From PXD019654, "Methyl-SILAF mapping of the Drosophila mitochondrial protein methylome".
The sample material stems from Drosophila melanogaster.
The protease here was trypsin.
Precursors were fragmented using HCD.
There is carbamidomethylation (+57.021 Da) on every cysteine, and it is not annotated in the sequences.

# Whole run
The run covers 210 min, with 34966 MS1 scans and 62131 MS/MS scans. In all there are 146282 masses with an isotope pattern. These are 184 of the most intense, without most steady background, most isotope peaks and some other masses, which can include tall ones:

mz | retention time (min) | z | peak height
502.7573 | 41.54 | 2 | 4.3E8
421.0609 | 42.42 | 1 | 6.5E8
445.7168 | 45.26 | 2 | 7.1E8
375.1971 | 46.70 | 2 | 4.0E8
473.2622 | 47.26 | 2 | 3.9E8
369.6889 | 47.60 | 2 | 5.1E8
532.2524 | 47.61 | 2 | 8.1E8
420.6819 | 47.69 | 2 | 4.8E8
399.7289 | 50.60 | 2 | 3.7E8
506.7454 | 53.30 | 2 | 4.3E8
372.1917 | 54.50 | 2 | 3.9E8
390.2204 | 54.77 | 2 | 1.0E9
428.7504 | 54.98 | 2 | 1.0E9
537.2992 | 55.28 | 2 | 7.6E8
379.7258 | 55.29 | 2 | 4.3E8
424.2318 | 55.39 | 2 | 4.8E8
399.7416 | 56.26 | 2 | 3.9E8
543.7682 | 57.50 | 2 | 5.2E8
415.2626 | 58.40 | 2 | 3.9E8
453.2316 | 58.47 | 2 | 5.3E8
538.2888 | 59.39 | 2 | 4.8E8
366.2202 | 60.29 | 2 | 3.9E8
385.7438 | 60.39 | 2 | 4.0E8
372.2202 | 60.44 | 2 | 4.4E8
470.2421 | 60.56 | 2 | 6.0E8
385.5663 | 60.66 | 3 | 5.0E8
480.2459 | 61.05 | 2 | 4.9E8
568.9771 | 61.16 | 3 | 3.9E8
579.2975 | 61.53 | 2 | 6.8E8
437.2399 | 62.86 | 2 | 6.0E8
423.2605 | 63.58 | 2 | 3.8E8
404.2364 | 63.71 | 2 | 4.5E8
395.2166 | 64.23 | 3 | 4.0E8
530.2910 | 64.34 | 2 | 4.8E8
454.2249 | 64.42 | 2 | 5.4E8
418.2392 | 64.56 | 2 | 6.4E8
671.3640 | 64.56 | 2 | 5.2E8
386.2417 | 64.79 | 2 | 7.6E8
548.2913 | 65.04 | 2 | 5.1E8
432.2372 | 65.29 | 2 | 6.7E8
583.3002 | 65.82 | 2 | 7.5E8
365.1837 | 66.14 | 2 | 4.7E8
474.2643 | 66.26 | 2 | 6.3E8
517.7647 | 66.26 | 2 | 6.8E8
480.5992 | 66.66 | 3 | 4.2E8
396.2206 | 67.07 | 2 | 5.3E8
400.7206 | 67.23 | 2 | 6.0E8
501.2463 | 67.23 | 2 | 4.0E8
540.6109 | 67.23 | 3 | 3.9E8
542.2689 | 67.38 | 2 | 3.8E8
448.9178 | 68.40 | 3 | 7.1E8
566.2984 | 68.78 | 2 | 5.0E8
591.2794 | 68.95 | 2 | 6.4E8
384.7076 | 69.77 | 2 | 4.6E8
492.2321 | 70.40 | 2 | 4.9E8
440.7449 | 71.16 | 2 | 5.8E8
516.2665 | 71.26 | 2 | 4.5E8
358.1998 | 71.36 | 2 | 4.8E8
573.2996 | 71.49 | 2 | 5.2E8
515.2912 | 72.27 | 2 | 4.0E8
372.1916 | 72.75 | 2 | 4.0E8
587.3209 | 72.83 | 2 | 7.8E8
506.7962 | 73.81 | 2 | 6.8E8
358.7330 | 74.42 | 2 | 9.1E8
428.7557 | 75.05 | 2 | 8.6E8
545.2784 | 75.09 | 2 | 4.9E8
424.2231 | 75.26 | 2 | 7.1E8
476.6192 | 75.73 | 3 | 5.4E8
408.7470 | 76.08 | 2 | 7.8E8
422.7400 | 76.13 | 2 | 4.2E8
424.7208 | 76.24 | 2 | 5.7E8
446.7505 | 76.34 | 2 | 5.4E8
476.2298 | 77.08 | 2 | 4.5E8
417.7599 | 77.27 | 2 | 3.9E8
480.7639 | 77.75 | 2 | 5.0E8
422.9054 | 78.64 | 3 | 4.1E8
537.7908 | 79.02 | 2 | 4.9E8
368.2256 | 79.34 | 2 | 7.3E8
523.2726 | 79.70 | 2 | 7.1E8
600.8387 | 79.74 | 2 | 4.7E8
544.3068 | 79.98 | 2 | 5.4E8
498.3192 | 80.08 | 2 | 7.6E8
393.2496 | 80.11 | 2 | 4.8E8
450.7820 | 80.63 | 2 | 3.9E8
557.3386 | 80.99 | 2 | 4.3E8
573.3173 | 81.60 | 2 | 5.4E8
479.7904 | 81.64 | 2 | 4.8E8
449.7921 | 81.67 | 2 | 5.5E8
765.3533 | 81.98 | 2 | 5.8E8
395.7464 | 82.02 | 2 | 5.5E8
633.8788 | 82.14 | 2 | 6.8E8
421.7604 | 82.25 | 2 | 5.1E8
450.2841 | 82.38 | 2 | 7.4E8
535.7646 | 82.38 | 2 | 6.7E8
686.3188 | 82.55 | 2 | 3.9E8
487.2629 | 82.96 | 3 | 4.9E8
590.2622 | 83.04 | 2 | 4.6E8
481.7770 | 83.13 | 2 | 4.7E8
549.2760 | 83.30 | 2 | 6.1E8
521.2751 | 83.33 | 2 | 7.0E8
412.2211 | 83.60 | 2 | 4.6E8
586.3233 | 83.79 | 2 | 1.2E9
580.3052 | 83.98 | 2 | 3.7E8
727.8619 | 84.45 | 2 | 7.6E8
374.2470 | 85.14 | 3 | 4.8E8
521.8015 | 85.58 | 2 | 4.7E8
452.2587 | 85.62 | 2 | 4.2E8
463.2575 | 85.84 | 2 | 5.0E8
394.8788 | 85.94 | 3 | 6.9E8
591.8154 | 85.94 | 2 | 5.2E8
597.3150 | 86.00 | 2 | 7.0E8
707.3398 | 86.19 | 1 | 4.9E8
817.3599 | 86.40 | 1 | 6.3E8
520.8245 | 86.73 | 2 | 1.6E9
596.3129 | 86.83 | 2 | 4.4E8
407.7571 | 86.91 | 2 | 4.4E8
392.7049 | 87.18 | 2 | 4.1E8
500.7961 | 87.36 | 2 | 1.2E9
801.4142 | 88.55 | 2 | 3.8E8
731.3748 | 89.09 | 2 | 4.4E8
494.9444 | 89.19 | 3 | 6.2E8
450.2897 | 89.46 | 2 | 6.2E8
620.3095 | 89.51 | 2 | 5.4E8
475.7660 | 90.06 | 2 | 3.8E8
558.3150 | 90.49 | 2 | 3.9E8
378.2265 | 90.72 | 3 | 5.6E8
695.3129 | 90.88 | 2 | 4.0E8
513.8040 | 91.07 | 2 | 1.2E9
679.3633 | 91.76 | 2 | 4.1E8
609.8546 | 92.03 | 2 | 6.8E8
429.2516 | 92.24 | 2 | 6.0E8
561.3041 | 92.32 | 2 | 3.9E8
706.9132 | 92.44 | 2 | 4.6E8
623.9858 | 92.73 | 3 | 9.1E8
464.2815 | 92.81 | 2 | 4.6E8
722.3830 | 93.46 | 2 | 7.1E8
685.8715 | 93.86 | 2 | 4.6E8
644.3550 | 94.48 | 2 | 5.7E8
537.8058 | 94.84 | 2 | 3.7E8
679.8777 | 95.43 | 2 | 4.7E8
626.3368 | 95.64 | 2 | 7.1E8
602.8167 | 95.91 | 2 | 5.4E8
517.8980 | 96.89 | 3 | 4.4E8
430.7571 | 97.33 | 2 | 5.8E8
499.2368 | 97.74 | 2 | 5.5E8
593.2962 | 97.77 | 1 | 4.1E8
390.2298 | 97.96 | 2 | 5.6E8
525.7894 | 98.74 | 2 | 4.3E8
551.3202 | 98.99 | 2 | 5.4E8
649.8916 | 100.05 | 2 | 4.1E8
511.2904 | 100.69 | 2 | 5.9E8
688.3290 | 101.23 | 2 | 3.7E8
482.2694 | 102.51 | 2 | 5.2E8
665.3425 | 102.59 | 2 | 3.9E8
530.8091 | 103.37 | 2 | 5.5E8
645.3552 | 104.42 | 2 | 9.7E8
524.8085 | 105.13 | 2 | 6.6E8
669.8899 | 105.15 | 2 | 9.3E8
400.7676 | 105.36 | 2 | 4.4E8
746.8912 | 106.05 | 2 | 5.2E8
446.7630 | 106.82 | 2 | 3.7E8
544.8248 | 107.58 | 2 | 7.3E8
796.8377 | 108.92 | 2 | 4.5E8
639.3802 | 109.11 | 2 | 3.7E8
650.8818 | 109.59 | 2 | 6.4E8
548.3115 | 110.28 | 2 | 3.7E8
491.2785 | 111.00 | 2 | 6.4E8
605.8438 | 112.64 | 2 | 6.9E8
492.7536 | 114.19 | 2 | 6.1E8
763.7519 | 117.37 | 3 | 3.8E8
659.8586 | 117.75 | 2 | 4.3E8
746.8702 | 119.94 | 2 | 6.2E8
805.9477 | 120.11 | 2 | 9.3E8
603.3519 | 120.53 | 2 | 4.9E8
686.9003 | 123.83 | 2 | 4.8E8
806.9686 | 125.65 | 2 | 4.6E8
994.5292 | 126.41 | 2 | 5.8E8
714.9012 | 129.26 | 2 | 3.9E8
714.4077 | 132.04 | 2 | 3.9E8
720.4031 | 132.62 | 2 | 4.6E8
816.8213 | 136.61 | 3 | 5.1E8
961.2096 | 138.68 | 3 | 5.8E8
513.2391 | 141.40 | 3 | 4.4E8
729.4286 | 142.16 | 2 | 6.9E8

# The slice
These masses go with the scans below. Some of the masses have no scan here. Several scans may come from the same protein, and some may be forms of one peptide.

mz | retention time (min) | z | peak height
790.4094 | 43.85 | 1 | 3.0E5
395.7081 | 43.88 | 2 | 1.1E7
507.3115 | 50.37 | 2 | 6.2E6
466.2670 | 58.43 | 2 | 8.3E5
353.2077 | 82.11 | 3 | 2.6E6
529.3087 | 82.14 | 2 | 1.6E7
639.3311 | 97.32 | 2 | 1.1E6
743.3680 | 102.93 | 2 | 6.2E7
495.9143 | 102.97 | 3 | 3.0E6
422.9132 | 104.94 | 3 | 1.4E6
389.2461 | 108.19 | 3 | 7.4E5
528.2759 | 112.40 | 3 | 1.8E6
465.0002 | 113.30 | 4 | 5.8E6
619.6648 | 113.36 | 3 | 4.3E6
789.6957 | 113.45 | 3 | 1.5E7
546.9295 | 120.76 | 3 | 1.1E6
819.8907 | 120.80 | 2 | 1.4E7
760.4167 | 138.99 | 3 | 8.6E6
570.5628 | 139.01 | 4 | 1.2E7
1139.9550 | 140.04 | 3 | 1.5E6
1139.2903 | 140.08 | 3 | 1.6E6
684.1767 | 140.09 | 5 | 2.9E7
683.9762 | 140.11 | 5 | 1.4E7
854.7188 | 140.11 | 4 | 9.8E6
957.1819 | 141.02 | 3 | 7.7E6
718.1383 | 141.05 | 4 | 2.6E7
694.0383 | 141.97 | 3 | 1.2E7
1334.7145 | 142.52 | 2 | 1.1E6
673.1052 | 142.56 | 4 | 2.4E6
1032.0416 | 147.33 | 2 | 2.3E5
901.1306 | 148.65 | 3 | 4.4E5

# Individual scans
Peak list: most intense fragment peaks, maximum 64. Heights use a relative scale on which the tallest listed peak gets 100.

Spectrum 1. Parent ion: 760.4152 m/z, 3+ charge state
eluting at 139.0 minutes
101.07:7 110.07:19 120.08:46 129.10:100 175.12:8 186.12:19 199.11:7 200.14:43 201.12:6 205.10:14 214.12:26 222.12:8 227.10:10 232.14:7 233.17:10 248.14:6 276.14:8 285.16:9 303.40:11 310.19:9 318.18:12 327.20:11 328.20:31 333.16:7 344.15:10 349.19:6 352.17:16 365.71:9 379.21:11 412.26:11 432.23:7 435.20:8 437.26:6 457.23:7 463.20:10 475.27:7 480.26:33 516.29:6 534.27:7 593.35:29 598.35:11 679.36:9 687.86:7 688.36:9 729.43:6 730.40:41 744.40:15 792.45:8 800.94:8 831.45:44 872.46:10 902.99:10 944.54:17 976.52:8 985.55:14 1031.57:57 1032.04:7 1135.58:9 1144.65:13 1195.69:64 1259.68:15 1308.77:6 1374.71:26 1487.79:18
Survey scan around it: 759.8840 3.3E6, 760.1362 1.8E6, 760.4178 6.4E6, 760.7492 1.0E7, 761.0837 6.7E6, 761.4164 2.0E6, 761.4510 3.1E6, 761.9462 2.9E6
Ions assigned: 175.12 [y1 +R], 232.14 [y2 +G], 379.21 [y3 +F], 480.26 [y4 +T], 593.35 [y5 +L], 730.40 [y6 +H], 365.71 [y6^2], 831.45 [y7 +T], 944.54 [y8 +L], 1031.57 [y9 +S], 516.29 [y9^2], 1144.65 [y10 +I], 1259.68 [y11 +D], 1374.71 [y12 +D], 687.86 [y12^2], 1487.79 [y13 +L], 744.40 [y13^2], 800.94 [y14^2 +I], 902.99 [y16^2 +GF], 976.52 [y17^2 +F], 200.14 [b2 +AK], 328.20 [b3 +Q], 475.27 [b4 +F], 679.36 [b6 +GF], 792.45 [b7 +I], 1135.58 [b10 +LDD], 1032.04 [y18-NH3^2], 310.19 [b3-H2O], 201.12 [int IS], 205.10 [int FG], 248.14 [int QF-CO], 276.14 [int QF], 318.18 [int GFI], 333.16 [int QFG], 344.15 [int LDD], 352.17 [int FGF], 457.23 [int ILDD], 101.07 [imm Q], 110.07 [imm H], 120.08 [imm F], 688.36 [y12^2 isotope]
Call: AKQFGFILDDISLTHLTFGR [confident]
Source protein: Prohibitin 1 (Phb1, P24156)

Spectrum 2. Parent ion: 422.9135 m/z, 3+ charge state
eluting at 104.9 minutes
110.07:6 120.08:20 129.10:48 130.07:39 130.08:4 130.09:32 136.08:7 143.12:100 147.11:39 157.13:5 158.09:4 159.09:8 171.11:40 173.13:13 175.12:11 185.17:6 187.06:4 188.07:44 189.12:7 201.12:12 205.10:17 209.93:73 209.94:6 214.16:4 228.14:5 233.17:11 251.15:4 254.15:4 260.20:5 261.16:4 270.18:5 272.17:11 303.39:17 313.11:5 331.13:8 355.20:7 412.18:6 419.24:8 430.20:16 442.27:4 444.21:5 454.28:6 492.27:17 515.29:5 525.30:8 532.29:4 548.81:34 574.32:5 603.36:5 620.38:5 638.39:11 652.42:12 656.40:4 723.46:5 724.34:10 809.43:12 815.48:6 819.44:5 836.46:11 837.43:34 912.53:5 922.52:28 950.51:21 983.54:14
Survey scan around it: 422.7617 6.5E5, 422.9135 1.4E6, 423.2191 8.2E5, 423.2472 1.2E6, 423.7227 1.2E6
Ions assigned: 147.11 [y1 +K], 260.20 [y2 +I], 836.46 [y7], 983.54 [y8 +F], 492.27 [y8^2], 548.81 [y9^2 +I], 171.11 [b2 +AV], 950.51 [b8], 129.10 [y1-H2O], 130.09 [y1-NH3], 201.12 [y4-NH3^2], 819.44 [y7-NH3], 143.12 [a2], 922.52 [a8], 532.29 [int IFDR], 120.08 [imm F]
Call: AVIFDRFTGIK [confident]
Source protein: Prohibitin 1 (Phb1, P24156)

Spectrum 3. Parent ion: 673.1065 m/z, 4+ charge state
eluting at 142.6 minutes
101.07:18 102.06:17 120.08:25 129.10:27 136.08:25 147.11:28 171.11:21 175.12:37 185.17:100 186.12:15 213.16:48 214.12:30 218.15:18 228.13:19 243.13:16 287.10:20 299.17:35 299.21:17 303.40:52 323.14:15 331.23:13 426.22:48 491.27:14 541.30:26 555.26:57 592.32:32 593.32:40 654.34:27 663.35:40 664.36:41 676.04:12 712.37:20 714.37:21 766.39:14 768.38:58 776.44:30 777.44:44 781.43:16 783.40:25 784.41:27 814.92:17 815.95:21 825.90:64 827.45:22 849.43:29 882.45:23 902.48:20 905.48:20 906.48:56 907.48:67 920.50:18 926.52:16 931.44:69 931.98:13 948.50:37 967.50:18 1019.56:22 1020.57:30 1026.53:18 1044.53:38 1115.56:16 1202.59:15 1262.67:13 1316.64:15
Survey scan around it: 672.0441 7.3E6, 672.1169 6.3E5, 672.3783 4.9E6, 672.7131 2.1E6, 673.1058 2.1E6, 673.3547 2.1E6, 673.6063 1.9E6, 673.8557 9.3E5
Ions assigned: no ion series assigned
Call: no confident match

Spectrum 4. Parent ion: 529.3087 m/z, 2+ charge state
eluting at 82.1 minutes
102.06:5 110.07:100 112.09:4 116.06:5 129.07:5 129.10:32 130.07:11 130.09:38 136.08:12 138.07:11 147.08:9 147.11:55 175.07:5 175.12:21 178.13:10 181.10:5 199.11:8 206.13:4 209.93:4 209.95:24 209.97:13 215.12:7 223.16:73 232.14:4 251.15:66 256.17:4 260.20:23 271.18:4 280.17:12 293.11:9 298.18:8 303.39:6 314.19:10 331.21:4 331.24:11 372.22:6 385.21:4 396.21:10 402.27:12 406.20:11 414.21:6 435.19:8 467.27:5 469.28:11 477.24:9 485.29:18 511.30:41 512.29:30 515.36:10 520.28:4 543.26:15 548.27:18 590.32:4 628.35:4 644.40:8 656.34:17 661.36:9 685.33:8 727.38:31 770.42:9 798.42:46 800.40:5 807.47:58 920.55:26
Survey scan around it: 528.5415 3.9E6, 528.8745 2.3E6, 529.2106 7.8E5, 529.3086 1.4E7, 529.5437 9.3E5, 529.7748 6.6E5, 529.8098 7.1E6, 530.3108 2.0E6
Ions assigned: 147.11 [y1 +K], 260.20 [y2 +I], 331.24 [y3 +A], 402.27 [y4 +A], 515.36 [y5 +I], 644.40 [y6 +E], 807.47 [y7 +Y], 920.55 [y8 +L], 251.15 [b2 +HL], 414.21 [b3 +Y], 543.26 [b4 +E], 656.34 [b5 +I], 727.38 [b6 +A], 798.42 [b7 +A], 129.10 [y1-H2O], 130.09 [y1-NH3], 396.21 [b3-H2O], 223.16 [a2], 628.35 [a5], 770.42 [a7], 256.17 [int IAA], 293.11 [int YE], 385.21 [int EIAA], 406.20 [int LYE], 477.24 [int YEIA], 102.06 [imm E], 110.07 [imm H], 136.08 [imm Y]
Call: HLYEIAAIK [confident]
Source protein: Large ribosomal subunit protein uL11m (mRpL11, Q9VFJ2)

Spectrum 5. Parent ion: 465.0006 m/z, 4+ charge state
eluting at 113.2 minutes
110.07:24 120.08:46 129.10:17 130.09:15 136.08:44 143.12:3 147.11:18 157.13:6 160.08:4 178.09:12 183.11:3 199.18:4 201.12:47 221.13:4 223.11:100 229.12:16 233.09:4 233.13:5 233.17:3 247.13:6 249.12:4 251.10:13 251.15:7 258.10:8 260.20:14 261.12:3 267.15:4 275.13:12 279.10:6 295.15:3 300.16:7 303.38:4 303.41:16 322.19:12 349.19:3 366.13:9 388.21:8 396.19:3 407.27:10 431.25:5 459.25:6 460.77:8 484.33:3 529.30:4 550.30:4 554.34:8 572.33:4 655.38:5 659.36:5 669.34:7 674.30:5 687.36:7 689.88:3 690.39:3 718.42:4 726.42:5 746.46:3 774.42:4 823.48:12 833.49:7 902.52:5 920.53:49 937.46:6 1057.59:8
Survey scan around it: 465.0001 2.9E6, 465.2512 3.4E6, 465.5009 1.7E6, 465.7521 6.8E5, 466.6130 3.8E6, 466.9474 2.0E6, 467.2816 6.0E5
Ions assigned: 147.11 [y1 +K], 260.20 [y2 +L], 407.27 [y3 +F], 554.34 [y4 +F], 655.38 [y5 +T], 726.42 [y6 +A], 823.48 [y7 +P], 920.53 [y8 +P], 460.77 [y8^2], 1057.59 [y9 +H], 529.30 [y9^2], 689.88 [y12^2 +AIH], 251.10 [b2 +SY], 366.13 [b3 +D], 937.46 [b8], 129.10 [y1-H2O], 130.09 [y1-NH3], 902.52 [y8-H2O], 233.09 [b2-H2O], 223.11 [a2], 201.12 [int DL-CO], 221.13 [int TF-CO], 229.12 [int DL], 247.13 [int HH-CO], 249.12 [int TF], 251.15 [int IH], 267.15 [int FF-CO], 275.13 [int HH], 279.10 [int YD], 295.15 [int FF], 300.16 [int DLA], 322.19 [int AIH], 388.21 [int IHH], 396.19 [int TFF], 459.25 [int AIHH], 110.07 [imm H], 120.08 [imm F], 136.08 [imm Y], 690.39 [y12^2 isotope]
Call: SYDLAIHHPPATFFLK [confident]
Source protein: Large ribosomal subunit protein uL11m (mRpL11, Q9VFJ2)

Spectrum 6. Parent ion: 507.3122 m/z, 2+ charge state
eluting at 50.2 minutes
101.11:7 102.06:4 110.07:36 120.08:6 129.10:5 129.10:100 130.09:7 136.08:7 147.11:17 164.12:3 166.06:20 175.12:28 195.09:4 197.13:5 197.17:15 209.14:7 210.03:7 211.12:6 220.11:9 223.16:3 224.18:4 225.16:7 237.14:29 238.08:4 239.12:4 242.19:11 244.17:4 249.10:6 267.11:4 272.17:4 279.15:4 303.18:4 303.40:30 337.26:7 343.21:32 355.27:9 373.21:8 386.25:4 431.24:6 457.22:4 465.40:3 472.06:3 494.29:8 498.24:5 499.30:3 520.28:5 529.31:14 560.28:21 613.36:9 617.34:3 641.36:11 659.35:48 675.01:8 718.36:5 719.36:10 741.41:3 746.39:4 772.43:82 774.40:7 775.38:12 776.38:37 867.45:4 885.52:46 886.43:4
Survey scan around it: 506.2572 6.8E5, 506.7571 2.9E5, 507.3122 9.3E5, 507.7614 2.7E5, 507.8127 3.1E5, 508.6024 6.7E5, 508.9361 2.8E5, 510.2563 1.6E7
Ions assigned: 175.12 [y1 +R], 303.18 [y2 +Q], 431.24 [y3 +Q], 560.28 [y4 +E], 659.35 [y5 +V], 772.43 [y6 +I], 885.52 [y7 +L], 242.19 [b2 +KL], 355.27 [b3 +I], 224.18 [b2-H2O], 225.16 [b2-NH3], 337.26 [b3-H2O], 101.11 [a1], 102.06 [imm E]
Call: KLIVEQQR [confident]
Source protein: Large ribosomal subunit protein uL11m (mRpL11, Q9VFJ2)

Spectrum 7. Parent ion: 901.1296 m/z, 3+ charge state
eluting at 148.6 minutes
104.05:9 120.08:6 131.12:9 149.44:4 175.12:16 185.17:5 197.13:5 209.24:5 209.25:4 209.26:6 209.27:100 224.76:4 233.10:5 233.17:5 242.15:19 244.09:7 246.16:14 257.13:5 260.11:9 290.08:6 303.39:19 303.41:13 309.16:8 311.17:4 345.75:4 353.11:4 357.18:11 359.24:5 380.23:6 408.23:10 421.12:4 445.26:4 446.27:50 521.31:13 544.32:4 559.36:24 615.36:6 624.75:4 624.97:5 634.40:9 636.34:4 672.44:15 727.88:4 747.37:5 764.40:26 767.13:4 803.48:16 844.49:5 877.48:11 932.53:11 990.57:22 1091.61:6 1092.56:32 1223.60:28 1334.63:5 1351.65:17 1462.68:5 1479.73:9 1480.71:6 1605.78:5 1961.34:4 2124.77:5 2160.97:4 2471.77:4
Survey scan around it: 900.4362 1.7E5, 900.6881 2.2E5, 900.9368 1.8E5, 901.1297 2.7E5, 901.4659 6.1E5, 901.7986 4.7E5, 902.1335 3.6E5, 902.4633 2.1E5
Ions assigned: 175.12 [y1 +R], 246.16 [y2 +A], 359.24 [y3 +I], 446.27 [y4 +S], 559.36 [y5 +I], 672.44 [y6 +L], 803.48 [y7 +M], 932.53 [y8 +E], 1092.56 [y9 +C], 1223.60 [y10 +M], 1351.65 [y11 +Q], 1479.73 [y12 +Q], 242.15 [b2 +IQ], 357.18 [b3 +D], 764.40 [b7], 877.48 [b8 +L], 990.57 [b9 +L], 1091.61 [b10 +T], 1334.63 [y11-NH3], 1462.68 [y12-NH3], 747.37 [b7-NH3], 233.10 [int TM], 244.09 [int QD], 257.13 [int QQ], 260.11 [int MQ], 290.08 [int CE], 309.16 [int PPN], 311.17 [int PNV], 408.23 [int PPNV], 421.12 [int MCE], 521.31 [int PPNVL], 634.40 [int PPNVLL], 104.05 [imm M]
Call: IQDPPNVLLTMQQMCEMLISIAR [confident]
Source protein: Large ribosomal subunit protein uL11m (mRpL11, Q9VFJ2)

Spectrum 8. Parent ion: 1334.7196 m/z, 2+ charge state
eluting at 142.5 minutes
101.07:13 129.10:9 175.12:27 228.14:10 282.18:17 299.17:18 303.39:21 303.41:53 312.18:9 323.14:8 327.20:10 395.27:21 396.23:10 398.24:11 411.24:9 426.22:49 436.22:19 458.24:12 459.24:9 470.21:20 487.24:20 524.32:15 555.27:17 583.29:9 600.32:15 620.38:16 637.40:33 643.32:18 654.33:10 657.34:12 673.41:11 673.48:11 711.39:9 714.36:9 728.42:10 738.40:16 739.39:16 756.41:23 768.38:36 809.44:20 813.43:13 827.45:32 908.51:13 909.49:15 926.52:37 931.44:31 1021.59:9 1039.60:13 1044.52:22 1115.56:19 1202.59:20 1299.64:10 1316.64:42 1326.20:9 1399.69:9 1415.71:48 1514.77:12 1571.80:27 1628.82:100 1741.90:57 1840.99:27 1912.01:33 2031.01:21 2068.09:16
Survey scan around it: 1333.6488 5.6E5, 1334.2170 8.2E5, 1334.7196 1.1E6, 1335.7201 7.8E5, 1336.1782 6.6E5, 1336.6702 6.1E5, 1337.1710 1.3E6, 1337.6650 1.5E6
Ions assigned: 175.12 [y1 +R], 312.18 [y2 +H], 426.22 [y4 +GG], 555.27 [y5 +E], 654.33 [y6 +V], 768.38 [y7 +N], 931.44 [y8 +Y], 1044.52 [y9 +L], 1115.56 [y10 +A], 1202.59 [y11 +S], 1316.64 [y12 +N], 1415.71 [y13 +V], 1514.77 [y14 +V], 1571.80 [y15 +G], 1628.82 [y16 +G], 1741.90 [y17 +L], 1840.99 [y18 +V], 1912.01 [y19 +A], 2068.09 [y21 +GV], 299.17 [b3 +IGQ], 487.24 [b5 +MG], 600.32 [b6 +L], 657.34 [b7 +G], 756.41 [b8 +V], 827.45 [b9 +A], 926.52 [b10 +V], 1039.60 [b11 +L], 470.21 [b5-NH3], 583.29 [b6-NH3], 738.40 [b8-H2O], 739.39 [b8-NH3], 809.44 [b9-H2O], 908.51 [b10-H2O], 909.49 [b10-NH3], 1021.59 [b11-H2O], 459.24 [a5], 728.42 [a8], 228.14 [int GLG], 327.20 [int GLGV], 101.07 [imm Q]
Call: IGQMGLGVAVLGGVVNSALYNVEGGHR selected as M+1 [confident]
Source protein: Prohibitin 1 (Phb1, P24156)

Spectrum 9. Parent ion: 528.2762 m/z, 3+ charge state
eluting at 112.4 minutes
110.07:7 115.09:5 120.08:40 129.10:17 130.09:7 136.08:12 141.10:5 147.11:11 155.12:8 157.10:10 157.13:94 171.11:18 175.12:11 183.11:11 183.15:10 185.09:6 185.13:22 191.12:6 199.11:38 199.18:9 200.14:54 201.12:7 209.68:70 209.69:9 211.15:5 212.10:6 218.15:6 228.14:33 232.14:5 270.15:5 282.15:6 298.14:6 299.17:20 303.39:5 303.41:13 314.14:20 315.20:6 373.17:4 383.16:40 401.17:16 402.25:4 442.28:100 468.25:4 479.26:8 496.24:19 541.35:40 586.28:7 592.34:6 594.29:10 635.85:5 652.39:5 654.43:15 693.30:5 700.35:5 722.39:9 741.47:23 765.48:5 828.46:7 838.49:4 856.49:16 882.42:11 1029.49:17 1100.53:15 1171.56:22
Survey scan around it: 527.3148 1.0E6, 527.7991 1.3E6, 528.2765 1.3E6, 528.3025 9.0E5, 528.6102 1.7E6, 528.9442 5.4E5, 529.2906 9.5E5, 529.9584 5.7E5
Ions assigned: 147.11 [y1 +K], 218.15 [y2 +A], 479.26 [y4 +FN], 594.29 [y5 +D], 722.39 [y6 +K], 882.42 [y7 +C], 1029.49 [y8 +F], 1100.53 [y9 +A], 1171.56 [y10 +A], 586.28 [y10^2], 185.13 [b2 +AI], 299.17 [b3 +N], 129.10 [y1-H2O], 130.09 [y1-NH3], 200.14 [y2-H2O], 201.12 [y2-NH3], 282.15 [b3-NH3], 157.13 [a2], 120.08 [imm F]
Call: AINIAAFCKDFNAK [confident]
Source protein: Large ribosomal subunit protein uL11m (mRpL11, Q9VFJ2)

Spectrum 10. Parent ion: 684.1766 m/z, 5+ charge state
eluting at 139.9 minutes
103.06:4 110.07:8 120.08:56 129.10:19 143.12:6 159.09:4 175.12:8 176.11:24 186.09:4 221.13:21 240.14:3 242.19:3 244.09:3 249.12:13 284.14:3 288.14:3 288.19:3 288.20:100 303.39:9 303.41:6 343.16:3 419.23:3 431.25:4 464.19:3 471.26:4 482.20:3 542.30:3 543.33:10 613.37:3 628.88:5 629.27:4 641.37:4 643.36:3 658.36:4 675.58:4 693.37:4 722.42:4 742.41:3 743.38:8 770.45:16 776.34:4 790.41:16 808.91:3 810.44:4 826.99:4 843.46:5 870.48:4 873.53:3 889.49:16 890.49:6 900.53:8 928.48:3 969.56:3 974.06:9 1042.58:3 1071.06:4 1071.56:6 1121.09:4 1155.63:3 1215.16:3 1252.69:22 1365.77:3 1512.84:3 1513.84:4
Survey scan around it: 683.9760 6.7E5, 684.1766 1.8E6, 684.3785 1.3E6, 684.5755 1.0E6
Ions assigned: 175.12 [y1 +R], 288.20 [y2 +I], 873.53 [y7], 628.88 [y10^2 +VQR], 770.45 [y12^2 +PW], 826.99 [y13^2 +I], 900.53 [y14^2 +F], 974.06 [y15^2 +F], 1042.58 [y16^2 +H], 249.12 [b2 +FT], 419.23 [b4 +GI], 790.41 [b7 +KEN], 808.91 [b15^2], 288.14 [b3-H2O], 658.36 [b6-H2O], 1071.56 [b19-H2O^2], 1121.09 [b20-H2O^2], 221.13 [a2], 242.19 [int IK], 244.09 [int EN], 284.14 [int PW], 343.16 [int ENV], 471.26 [int KENV], 110.07 [imm H], 120.08 [imm F], 159.09 [imm W]
Call: FTGIKENVVGEGTHFFIPWVQRPIIFDIR selected as M+1 [probable]
Source protein: Prohibitin 1 (Phb1, P24156)

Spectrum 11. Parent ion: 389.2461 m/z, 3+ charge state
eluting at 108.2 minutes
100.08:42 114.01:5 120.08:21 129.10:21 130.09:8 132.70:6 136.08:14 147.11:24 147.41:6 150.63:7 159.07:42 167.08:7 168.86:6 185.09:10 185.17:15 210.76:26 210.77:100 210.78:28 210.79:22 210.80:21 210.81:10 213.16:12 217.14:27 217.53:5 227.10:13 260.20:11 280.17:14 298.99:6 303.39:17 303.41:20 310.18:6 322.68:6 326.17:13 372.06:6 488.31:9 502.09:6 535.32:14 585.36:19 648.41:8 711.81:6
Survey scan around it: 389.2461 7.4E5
Ions assigned: 147.11 [y1 +K], 260.20 [y2 +L], 488.31 [y4 +EV], 585.36 [y5 +P], 213.16 [b2 +VL], 129.10 [y1-H2O], 130.09 [y1-NH3], 185.17 [a2]
Call: VLPSIAPEVLK [probable]
Source protein: Prohibitin 1 (Phb1, P24156)

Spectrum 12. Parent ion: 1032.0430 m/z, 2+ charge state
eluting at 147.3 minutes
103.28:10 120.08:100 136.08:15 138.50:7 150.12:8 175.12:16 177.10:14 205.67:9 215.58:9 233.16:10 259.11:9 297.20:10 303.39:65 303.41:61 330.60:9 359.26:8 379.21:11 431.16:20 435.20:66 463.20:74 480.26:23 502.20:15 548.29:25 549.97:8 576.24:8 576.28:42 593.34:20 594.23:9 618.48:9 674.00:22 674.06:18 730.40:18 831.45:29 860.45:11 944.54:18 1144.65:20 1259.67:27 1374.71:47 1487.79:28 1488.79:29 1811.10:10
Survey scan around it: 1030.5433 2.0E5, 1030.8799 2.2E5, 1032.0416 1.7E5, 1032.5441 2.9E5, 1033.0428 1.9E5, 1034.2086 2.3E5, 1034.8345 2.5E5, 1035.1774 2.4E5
Compared with scan 1, the neutral mass is about 216.15 Da lighter. Recurring here: that scan's y5, y6, y7, y8, y10, y11, y12 and y13. Shifted by that mass: that scan's b4 to 259.11 (b2 here), b6 to 463.20 (b4 here), b7 to 576.28 (b5 here).
Ions assigned: 175.12 [y1 +R], 379.21 [y3 +FG], 480.26 [y4 +T], 593.34 [y5 +L], 730.40 [y6 +H], 831.45 [y7 +T], 944.54 [y8 +L], 1144.65 [y10 +IS], 1259.67 [y11 +D], 1374.71 [y12 +D], 1487.79 [y13 +L], 259.11 [b2 +[Gln->pyro-Glu]-QF], 463.20 [b4 +GF], 576.28 [b5 +I], 435.20 [a4], 548.29 [a5], 120.08 [imm F], 1488.79 [y13 isotope]
Call: [Gln->pyro-Glu]-QFGFILDDISLTHLTFGR [confident]
Source protein: Prohibitin 1 (Phb1, P24156)

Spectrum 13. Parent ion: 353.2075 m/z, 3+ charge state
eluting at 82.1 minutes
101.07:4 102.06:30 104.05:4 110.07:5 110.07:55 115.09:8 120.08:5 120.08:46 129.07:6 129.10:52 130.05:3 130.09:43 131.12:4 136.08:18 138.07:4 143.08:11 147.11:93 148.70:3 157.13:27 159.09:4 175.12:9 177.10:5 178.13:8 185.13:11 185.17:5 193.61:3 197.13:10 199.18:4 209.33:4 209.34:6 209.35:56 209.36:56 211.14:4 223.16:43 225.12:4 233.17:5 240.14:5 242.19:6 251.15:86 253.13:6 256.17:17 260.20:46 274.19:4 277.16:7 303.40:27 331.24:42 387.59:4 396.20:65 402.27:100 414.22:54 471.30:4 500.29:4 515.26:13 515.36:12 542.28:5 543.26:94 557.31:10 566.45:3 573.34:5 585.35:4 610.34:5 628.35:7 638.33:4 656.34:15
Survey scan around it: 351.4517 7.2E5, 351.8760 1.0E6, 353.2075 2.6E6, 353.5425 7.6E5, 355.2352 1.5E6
The same neutral mass as scan 4, at another charge and at about the same time. Shared peaks include scan 4's b3, b4, b5, y1, y2, y3, y4 and y5.
Ions assigned: 147.11 [y1 +K], 260.20 [y2 +I], 331.24 [y3 +A], 402.27 [y4 +A], 515.36 [y5 +I], 251.15 [b2 +HL], 414.22 [b3 +Y], 543.26 [b4 +E], 656.34 [b5 +I], 129.10 [y1-H2O], 130.09 [y1-NH3], 242.19 [y2-H2O], 396.20 [b3-H2O], 638.33 [b5-H2O], 223.16 [a2], 515.26 [a4], 628.35 [a5], 115.09 [int AA-CO], 143.08 [int AA], 157.13 [int IA-CO], 185.13 [int IA], 256.17 [int IAA], 277.16 [int LY], 102.06 [imm E], 110.07 [imm H], 136.08 [imm Y]
Call: HLYEIAAIK [confident]
Source protein: Large ribosomal subunit protein uL11m (mRpL11, Q9VFJ2)

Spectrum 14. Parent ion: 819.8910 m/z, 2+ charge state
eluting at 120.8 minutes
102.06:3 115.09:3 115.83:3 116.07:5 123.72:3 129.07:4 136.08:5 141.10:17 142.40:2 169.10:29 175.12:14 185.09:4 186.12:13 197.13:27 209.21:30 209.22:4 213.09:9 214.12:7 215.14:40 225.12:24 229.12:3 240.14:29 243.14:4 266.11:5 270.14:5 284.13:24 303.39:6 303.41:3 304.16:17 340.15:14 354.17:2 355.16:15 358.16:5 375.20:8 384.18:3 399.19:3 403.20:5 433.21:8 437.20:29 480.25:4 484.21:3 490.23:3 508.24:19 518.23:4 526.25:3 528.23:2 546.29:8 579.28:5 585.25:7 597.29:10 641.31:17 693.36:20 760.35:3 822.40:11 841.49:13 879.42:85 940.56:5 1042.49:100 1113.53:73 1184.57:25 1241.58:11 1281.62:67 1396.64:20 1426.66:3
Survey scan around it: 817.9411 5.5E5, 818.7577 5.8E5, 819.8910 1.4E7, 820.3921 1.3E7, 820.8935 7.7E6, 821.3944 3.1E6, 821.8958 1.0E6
Ions assigned: 175.12 [y1 +R], 304.16 [y2 +E], 433.21 [y3 +E], 546.29 [y4 +L], 693.36 [y5 +F], 822.40 [y6 +E], 879.42 [y7 +G], 1042.49 [y8 +Y], 1113.53 [y9 +A], 1184.57 [y10 +A], 1281.62 [y11 +P], 641.31 [y11^2], 1396.64 [y12 +D], 243.14 [b2 +EI], 358.16 [b3 +D], 526.25 [b5 +PA], 597.29 [b6 +A], 760.35 [b7 +Y], 225.12 [b2-H2O], 340.15 [b3-H2O], 437.20 [b4-H2O], 508.24 [b5-H2O], 579.28 [b6-H2O], 102.06 [a1], 215.14 [a2], 141.10 [int PA-CO], 169.10 [int PA], 185.09 [int DP-CO], 213.09 [int DP], 229.12 [int ID], 240.14 [int PAA], 284.13 [int DPA], 355.16 [int DPAA], 403.20 [int PAAY], 136.08 [imm Y]
Call: EIDPAAYGEFLEER [confident]
Source protein: Large ribosomal subunit protein uL11m (mRpL11, Q9VFJ2)

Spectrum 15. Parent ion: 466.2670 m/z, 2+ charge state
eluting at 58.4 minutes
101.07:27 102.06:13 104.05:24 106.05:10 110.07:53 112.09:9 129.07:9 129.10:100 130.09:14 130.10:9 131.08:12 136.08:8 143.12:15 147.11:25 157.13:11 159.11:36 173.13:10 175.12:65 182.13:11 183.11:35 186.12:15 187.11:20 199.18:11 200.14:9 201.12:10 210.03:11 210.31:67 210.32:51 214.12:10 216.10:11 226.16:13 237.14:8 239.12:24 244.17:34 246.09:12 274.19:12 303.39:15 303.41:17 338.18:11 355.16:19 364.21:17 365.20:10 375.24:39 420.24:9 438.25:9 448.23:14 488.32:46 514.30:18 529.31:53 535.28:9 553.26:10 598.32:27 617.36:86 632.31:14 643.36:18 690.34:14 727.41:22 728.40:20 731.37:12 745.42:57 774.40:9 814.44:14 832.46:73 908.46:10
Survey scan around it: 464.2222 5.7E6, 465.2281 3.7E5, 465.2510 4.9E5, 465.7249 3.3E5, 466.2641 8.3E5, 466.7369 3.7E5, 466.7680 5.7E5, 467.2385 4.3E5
Ions assigned: 175.12 [y1 +R], 274.19 [y2 +V], 375.24 [y3 +T], 488.32 [y4 +L], 617.36 [y5 +E], 745.42 [y6 +Q], 832.46 [y7 +S], 187.11 [b2 +VS], 727.41 [y6-H2O], 728.40 [y6-NH3], 364.21 [y6-H2O^2], 814.44 [y7-H2O], 159.11 [a2], 101.07 [imm Q], 102.06 [imm E], 112.09 [imm R-NH3]
Call: VSQELTVR [confident]
Source protein: Prohibitin 1 (Phb1, P24156)

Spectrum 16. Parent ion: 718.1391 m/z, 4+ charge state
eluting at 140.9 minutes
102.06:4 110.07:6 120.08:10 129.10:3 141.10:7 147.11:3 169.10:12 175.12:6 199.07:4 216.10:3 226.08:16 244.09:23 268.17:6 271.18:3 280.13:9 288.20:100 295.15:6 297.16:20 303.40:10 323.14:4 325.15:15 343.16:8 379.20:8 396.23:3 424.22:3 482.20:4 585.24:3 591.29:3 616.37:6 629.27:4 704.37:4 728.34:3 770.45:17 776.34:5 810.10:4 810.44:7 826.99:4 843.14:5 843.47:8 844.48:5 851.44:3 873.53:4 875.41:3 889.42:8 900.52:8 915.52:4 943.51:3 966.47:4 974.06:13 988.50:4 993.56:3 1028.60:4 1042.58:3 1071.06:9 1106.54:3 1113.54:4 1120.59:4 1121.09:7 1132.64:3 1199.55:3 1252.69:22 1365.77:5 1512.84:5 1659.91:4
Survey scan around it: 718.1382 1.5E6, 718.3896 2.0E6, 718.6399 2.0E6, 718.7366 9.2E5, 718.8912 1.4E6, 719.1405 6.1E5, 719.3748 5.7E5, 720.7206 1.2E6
Ions assigned: 175.12 [y1 +R], 288.20 [y2 +I], 873.53 [y7], 770.45 [y12^2], 826.99 [y13^2 +I], 900.52 [y14^2 +F], 974.06 [y15^2 +F], 1042.58 [y16^2 +H], 810.10 [y20^3], 843.14 [y21^3 +V], 244.09 [b2 +EN], 343.16 [b3 +V], 271.18 [y2-NH3], 226.08 [b2-H2O], 325.15 [b3-H2O], 424.22 [b4-H2O], 1199.55 [b11-H2O], 102.06 [a1], 216.10 [a2], 295.15 [int FF], 110.07 [imm H], 120.08 [imm F], 810.44 [y20^3 isotope], 843.47 [y21^3 isotope]
Call: ENVVGEGTHFFIPWVQRPIIFDIR [probable]
Source protein: Prohibitin 1 (Phb1, P24156)

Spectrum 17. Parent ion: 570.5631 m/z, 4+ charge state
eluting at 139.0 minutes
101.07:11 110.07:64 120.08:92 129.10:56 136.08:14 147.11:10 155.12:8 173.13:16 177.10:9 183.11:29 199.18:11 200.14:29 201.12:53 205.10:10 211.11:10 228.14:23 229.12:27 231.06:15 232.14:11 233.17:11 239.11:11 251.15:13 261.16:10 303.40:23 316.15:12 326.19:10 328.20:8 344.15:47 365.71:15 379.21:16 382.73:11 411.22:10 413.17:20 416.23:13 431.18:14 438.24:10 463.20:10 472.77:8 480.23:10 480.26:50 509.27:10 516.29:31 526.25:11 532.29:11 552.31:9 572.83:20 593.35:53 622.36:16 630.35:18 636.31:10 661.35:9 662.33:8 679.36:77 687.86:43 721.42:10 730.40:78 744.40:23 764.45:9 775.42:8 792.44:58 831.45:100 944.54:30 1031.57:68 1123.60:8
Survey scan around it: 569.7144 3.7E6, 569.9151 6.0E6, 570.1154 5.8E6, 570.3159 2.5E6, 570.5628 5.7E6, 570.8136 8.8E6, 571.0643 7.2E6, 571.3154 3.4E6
Same neutral mass as scan 1, in a different charge state and at about the same time. Recurring here: that scan's y6, y6^2, y7, y8, y9, y9^2, y12^2 and y13^2.
Ions assigned: 232.14 [y2 +GR], 379.21 [y3 +F], 480.26 [y4 +T], 593.35 [y5 +L], 730.40 [y6 +H], 365.71 [y6^2], 831.45 [y7 +T], 416.23 [y7^2], 944.54 [y8 +L], 472.77 [y8^2], 1031.57 [y9 +S], 516.29 [y9^2], 572.83 [y10^2 +I], 630.35 [y11^2 +D], 687.86 [y12^2 +D], 744.40 [y13^2 +L], 200.14 [b2 +AK], 328.20 [b3 +Q], 532.29 [b5 +FG], 679.36 [b6 +F], 792.44 [b7 +I], 775.42 [b14^2], 183.11 [b2-NH3], 661.35 [b6-H2O], 662.33 [b6-NH3], 764.45 [a7], 173.13 [int IS-CO], 177.10 [int FG-CO], 201.12 [int IS], 205.10 [int FG], 229.12 [int LD], 231.06 [int DD], 233.17 [int FI-CO], 239.11 [int TH], 251.15 [int HL], 261.16 [int FI], 316.15 [int DIS], 344.15 [int LDD], 431.18 [int DDIS], 480.23 [int QFGF], 101.07 [imm Q], 110.07 [imm H], 120.08 [imm F]
Call: AKQFGFILDDISLTHLTFGR [confident]
Source protein: Prohibitin 1 (Phb1, P24156)

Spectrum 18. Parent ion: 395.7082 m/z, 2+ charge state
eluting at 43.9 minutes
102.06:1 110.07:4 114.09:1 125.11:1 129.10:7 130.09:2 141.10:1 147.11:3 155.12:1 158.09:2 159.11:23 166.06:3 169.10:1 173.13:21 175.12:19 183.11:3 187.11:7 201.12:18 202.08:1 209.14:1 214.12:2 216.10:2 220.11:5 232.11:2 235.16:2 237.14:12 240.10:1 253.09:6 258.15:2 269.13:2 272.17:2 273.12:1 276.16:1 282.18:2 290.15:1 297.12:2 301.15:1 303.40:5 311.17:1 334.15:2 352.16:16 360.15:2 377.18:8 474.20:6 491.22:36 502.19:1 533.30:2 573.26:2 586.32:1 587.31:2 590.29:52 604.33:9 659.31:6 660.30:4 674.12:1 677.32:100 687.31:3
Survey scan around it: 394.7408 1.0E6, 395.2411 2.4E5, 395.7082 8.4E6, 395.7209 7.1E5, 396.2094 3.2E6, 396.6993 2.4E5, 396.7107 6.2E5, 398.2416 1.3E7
Ions assigned: 175.12 [y1 +R], 290.15 [y2 +D], 377.18 [y3 +S], 491.22 [y4 +N], 590.29 [y5 +V], 677.32 [y6 +S], 201.12 [b2 +IS], 158.09 [y1-NH3], 273.12 [y2-NH3], 360.15 [y3-NH3], 474.20 [y4-NH3], 573.26 [y5-NH3], 659.31 [y6-H2O], 660.30 [y6-NH3], 183.11 [b2-H2O], 282.18 [b3-H2O], 173.13 [a2], 159.11 [int SV-CO], 169.10 [int SV-H2O], 187.11 [int SV], 202.08 [int NS], 214.12 [int VN], 301.15 [int SVN]
Call: ISVNSDR [confident]
Source protein: Large ribosomal subunit protein uL11m (mRpL11, Q9VFJ2)

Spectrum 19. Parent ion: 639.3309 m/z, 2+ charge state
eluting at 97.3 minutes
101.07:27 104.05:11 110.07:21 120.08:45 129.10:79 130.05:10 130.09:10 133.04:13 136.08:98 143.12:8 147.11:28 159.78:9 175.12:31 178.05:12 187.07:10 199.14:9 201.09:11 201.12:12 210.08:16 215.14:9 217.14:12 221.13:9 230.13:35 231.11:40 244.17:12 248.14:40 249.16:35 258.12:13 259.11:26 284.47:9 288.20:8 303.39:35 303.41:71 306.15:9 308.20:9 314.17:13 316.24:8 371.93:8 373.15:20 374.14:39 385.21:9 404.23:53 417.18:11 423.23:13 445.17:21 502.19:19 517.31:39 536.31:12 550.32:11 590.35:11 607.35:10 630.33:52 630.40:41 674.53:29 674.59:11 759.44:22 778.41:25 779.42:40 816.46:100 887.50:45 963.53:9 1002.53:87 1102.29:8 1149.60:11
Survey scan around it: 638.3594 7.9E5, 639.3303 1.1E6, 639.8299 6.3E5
Ions assigned: 175.12 [y1 +R], 404.23 [y3 +TQ], 517.31 [y4 +I], 630.40 [y5 +L], 759.44 [y6 +E], 816.46 [y7 +G], 887.50 [y8 +A], 1002.53 [y9 +D], 1149.60 [y10 +F], 258.12 [b2-H2O], 259.11 [b2-NH3], 373.15 [b3-H2O], 374.14 [b3-NH3], 445.17 [b4-NH3], 502.19 [b5-NH3], 101.07 [a1], 248.14 [a2], 630.33 [precursor-H2O^2], 187.07 [int DA], 215.14 [int IT], 120.08 [imm F]
Call: QFDAGELITQR [confident]
Source protein: Prohibitin 1 (Phb1, P24156)

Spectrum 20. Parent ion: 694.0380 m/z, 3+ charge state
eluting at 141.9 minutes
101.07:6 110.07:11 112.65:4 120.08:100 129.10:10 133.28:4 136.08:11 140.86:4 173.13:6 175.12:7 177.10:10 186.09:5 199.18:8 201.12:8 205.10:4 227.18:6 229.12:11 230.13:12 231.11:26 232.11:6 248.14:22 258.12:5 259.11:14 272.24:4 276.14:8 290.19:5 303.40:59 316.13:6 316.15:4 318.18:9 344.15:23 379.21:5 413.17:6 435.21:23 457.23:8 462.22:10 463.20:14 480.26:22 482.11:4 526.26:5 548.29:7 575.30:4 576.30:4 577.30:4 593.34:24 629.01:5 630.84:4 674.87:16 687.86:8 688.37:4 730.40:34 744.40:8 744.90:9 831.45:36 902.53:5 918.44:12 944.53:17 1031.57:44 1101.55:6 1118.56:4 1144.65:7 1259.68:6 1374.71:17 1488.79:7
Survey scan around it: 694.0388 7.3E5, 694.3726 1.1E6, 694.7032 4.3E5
Compared with scan 12, this peptide measures about 17.02 Da heavier. The peaks in common include scan 12's y4, y5, y6, y7, y8, y10, y11 and y12. Moved by the same mass: scan 12's b2 to 276.14.
Ions assigned: 175.12 [y1 +R], 379.21 [y3 +FG], 480.26 [y4 +T], 593.34 [y5 +L], 730.40 [y6 +H], 831.45 [y7 +T], 944.53 [y8 +L], 1031.57 [y9 +S], 1144.65 [y10 +I], 1259.68 [y11 +D], 1374.71 [y12 +D], 687.86 [y12^2], 744.40 [y13^2 +L], 276.14 [b2 +QF], 258.12 [b2-H2O], 259.11 [b2-NH3], 316.13 [b3-NH3], 462.22 [b4-H2O], 463.20 [b4-NH3], 575.30 [b5-H2O], 918.44 [b8-H2O], 1118.56 [b10-H2O], 101.07 [a1], 248.14 [a2], 688.37 [precursor-NH3^3], 173.13 [int IS-CO], 177.10 [int FG-CO], 199.18 [int IL-CO], 201.12 [int IS], 205.10 [int FG], 227.18 [int IL], 229.12 [int LD], 316.15 [int DIS], 318.18 [int GFI], 344.15 [int LDD], 457.23 [int ILDD], 110.07 [imm H], 120.08 [imm F], 744.90 [y13^2 isotope]
Call: QFGFILDDISLTHLTFGR [confident]
Source protein: Prohibitin 1 (Phb1, P24156)

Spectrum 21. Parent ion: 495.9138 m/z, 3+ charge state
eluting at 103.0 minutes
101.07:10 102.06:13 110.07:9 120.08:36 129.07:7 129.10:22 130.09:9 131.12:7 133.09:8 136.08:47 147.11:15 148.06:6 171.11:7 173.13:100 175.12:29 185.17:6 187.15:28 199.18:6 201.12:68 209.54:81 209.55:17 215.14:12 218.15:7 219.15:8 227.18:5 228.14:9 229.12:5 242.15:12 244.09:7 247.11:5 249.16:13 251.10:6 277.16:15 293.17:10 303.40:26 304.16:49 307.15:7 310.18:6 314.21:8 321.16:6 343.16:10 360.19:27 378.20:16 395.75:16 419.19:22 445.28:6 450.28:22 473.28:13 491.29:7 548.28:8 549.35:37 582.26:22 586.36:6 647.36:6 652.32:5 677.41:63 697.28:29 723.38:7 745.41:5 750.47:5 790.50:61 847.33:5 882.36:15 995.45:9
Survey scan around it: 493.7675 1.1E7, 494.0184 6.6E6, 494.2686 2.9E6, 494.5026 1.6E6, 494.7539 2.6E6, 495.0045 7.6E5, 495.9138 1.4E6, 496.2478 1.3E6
Ions assigned: 175.12 [y1 +R], 304.16 [y2 +E], 419.19 [y3 +D], 582.26 [y4 +Y], 697.28 [y5 +D], 882.36 [y7 +GQ], 995.45 [y8 +L], 277.16 [b2 +IY], 378.20 [b3 +T], 491.29 [b4 +I], 360.19 [b3-H2O], 473.28 [b4-H2O], 586.36 [b5-H2O], 249.16 [a2], 101.07 [imm Q], 102.06 [imm E], 136.08 [imm Y]
Call: IYTILGQDYDER [confident]
Source protein: Prohibitin 1 (Phb1, P24156)

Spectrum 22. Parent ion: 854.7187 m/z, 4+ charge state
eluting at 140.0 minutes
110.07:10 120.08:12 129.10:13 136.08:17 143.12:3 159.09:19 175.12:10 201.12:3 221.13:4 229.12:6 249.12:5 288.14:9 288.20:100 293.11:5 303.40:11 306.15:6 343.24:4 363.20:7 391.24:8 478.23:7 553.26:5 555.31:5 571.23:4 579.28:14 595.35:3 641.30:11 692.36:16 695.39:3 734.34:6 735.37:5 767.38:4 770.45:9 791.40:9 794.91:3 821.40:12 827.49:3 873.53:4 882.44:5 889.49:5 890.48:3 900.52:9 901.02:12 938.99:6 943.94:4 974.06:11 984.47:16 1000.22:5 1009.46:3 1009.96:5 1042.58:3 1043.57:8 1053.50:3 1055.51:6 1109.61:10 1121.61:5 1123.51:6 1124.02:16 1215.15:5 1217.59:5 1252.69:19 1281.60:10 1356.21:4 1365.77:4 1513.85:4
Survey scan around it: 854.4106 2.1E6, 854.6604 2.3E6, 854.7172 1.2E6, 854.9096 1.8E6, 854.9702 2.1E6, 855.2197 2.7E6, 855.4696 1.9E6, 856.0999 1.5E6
Against scan 16, the neutral mass is about 546.32 Da heavier. The peaks in common include that scan's y1, y2, y7, y12^2, y14^2, y15^2 and y16^2.
Ions assigned: 175.12 [y1 +R], 288.20 [y2 +I], 873.53 [y7], 770.45 [y12^2], 900.52 [y14^2 +FI], 974.06 [y15^2 +F], 1042.58 [y16^2 +H], 695.39 [y16^3], 1121.61 [y18^2 +GT], 249.12 [b2 +FT], 306.15 [b3 +G], 735.37 [b14^2], 882.44 [b16^2 +FF], 938.99 [b17^2 +I], 288.14 [b3-H2O], 221.13 [a2], 201.12 [int DI-CO], 229.12 [int DI], 110.07 [imm H], 120.08 [imm F], 159.09 [imm W], 901.02 [y14^2 isotope]
Call: FTGIKENVVGEGTHFFIPWVQRPIIFDIR [probable]
Source protein: Prohibitin 1 (Phb1, P24156)

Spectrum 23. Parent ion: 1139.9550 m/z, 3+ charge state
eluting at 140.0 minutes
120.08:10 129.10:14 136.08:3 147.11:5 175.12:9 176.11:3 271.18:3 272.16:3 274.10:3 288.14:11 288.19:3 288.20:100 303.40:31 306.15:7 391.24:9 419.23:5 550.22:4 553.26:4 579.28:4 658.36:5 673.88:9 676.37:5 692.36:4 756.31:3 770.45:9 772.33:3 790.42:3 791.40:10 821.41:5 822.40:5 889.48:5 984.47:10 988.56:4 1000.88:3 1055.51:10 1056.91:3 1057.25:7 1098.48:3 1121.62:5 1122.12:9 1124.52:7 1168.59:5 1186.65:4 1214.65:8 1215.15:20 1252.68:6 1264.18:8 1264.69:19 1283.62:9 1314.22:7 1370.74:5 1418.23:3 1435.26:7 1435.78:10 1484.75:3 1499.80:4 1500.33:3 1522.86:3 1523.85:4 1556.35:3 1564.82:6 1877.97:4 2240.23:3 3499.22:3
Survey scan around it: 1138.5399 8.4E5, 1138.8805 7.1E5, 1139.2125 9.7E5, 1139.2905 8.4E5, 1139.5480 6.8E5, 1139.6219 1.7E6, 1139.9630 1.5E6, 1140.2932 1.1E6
Ions assigned: 175.12 [y1 +R], 288.20 [y2 +I], 770.45 [y12^2], 1121.62 [y18^2], 1214.65 [y20^2 +GE], 1264.18 [y21^2 +V], 1370.74 [y23^2 +NV], 1435.26 [y24^2 +E], 306.15 [b3 +FTG], 419.23 [b4 +I], 676.37 [b6 +KE], 889.48 [b8 +NV], 988.56 [b9 +V], 1564.82 [b27^2], 271.18 [y2-NH3], 1522.86 [y12-NH3], 288.14 [b3-H2O], 658.36 [b6-H2O], 391.24 [a4], 272.16 [int TGI], 120.08 [imm F], 1122.12 [y18^2 isotope], 1215.15 [y20^2 isotope], 1264.69 [y21^2 isotope], 1523.85 [y12-NH3 isotope]
Call: FTGIKENVVGEGTHFFIPWVQRPIIFDIR selected as M+2 [probable]
Source protein: Prohibitin 1 (Phb1, P24156)

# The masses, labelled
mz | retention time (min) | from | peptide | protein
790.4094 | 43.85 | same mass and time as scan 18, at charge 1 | ISVNSDR | mRpL11
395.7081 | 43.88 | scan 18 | ISVNSDR | mRpL11
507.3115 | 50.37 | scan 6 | KLIVEQQR | mRpL11
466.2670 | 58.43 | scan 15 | VSQELTVR | Phb1
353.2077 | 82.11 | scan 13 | HLYEIAAIK | mRpL11
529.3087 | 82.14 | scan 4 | HLYEIAAIK | mRpL11
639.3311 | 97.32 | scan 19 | QFDAGELITQR | Phb1
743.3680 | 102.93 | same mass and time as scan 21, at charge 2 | IYTILGQDYDER | Phb1
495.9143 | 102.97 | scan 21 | IYTILGQDYDER | Phb1
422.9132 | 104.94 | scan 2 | AVIFDRFTGIK | Phb1
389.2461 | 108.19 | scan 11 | VLPSIAPEVLK | Phb1
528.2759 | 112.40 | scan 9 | AINIAAFCKDFNAK | mRpL11
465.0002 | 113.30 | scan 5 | SYDLAIHHPPATFFLK | mRpL11
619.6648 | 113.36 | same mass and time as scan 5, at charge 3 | SYDLAIHHPPATFFLK | mRpL11
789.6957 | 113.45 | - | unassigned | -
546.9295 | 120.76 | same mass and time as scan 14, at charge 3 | EIDPAAYGEFLEER | mRpL11
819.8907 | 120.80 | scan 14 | EIDPAAYGEFLEER | mRpL11
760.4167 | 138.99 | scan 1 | AKQFGFILDDISLTHLTFGR | Phb1
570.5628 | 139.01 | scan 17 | AKQFGFILDDISLTHLTFGR | Phb1
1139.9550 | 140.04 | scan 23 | FTGIKENVVGEGTHFFIPWVQRPIIFDIR selected as M+2 | Phb1
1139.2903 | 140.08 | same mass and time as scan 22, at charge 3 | FTGIKENVVGEGTHFFIPWVQRPIIFDIR | Phb1
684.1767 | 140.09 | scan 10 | FTGIKENVVGEGTHFFIPWVQRPIIFDIR selected as M+1 | Phb1
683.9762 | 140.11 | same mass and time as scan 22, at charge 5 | FTGIKENVVGEGTHFFIPWVQRPIIFDIR | Phb1
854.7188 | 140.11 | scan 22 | FTGIKENVVGEGTHFFIPWVQRPIIFDIR | Phb1
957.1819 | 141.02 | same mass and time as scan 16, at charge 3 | ENVVGEGTHFFIPWVQRPIIFDIR | Phb1
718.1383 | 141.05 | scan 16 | ENVVGEGTHFFIPWVQRPIIFDIR | Phb1
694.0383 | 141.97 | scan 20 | QFGFILDDISLTHLTFGR | Phb1
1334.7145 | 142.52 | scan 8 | IGQMGLGVAVLGGVVNSALYNVEGGHR selected as M+1 | Phb1
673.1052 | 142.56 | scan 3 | unassigned | -
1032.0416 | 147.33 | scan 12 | [Gln->pyro-Glu]-QFGFILDDISLTHLTFGR | Phb1
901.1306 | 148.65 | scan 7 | IQDPPNVLLTMQQMCEMLISIAR | mRpL11

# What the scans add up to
- Scans 1, 2, 8, 10, 11, 12, 15, 16, 17, 19, 20, 21, 22 and 23: 10 peptides of Prohibitin 1 (Phb1, P24156). These scans cover residues 9-70, 106-128, 133-143 and 150-177 of its 276 residues.
- Scans 4, 5, 6, 7, 9, 13, 14 and 18: 7 peptides of Large ribosomal subunit protein uL11m (mRpL11, Q9VFJ2). These scans cover residues 47-60, 74-96, 120-151 and 160-181 of its 196 residues.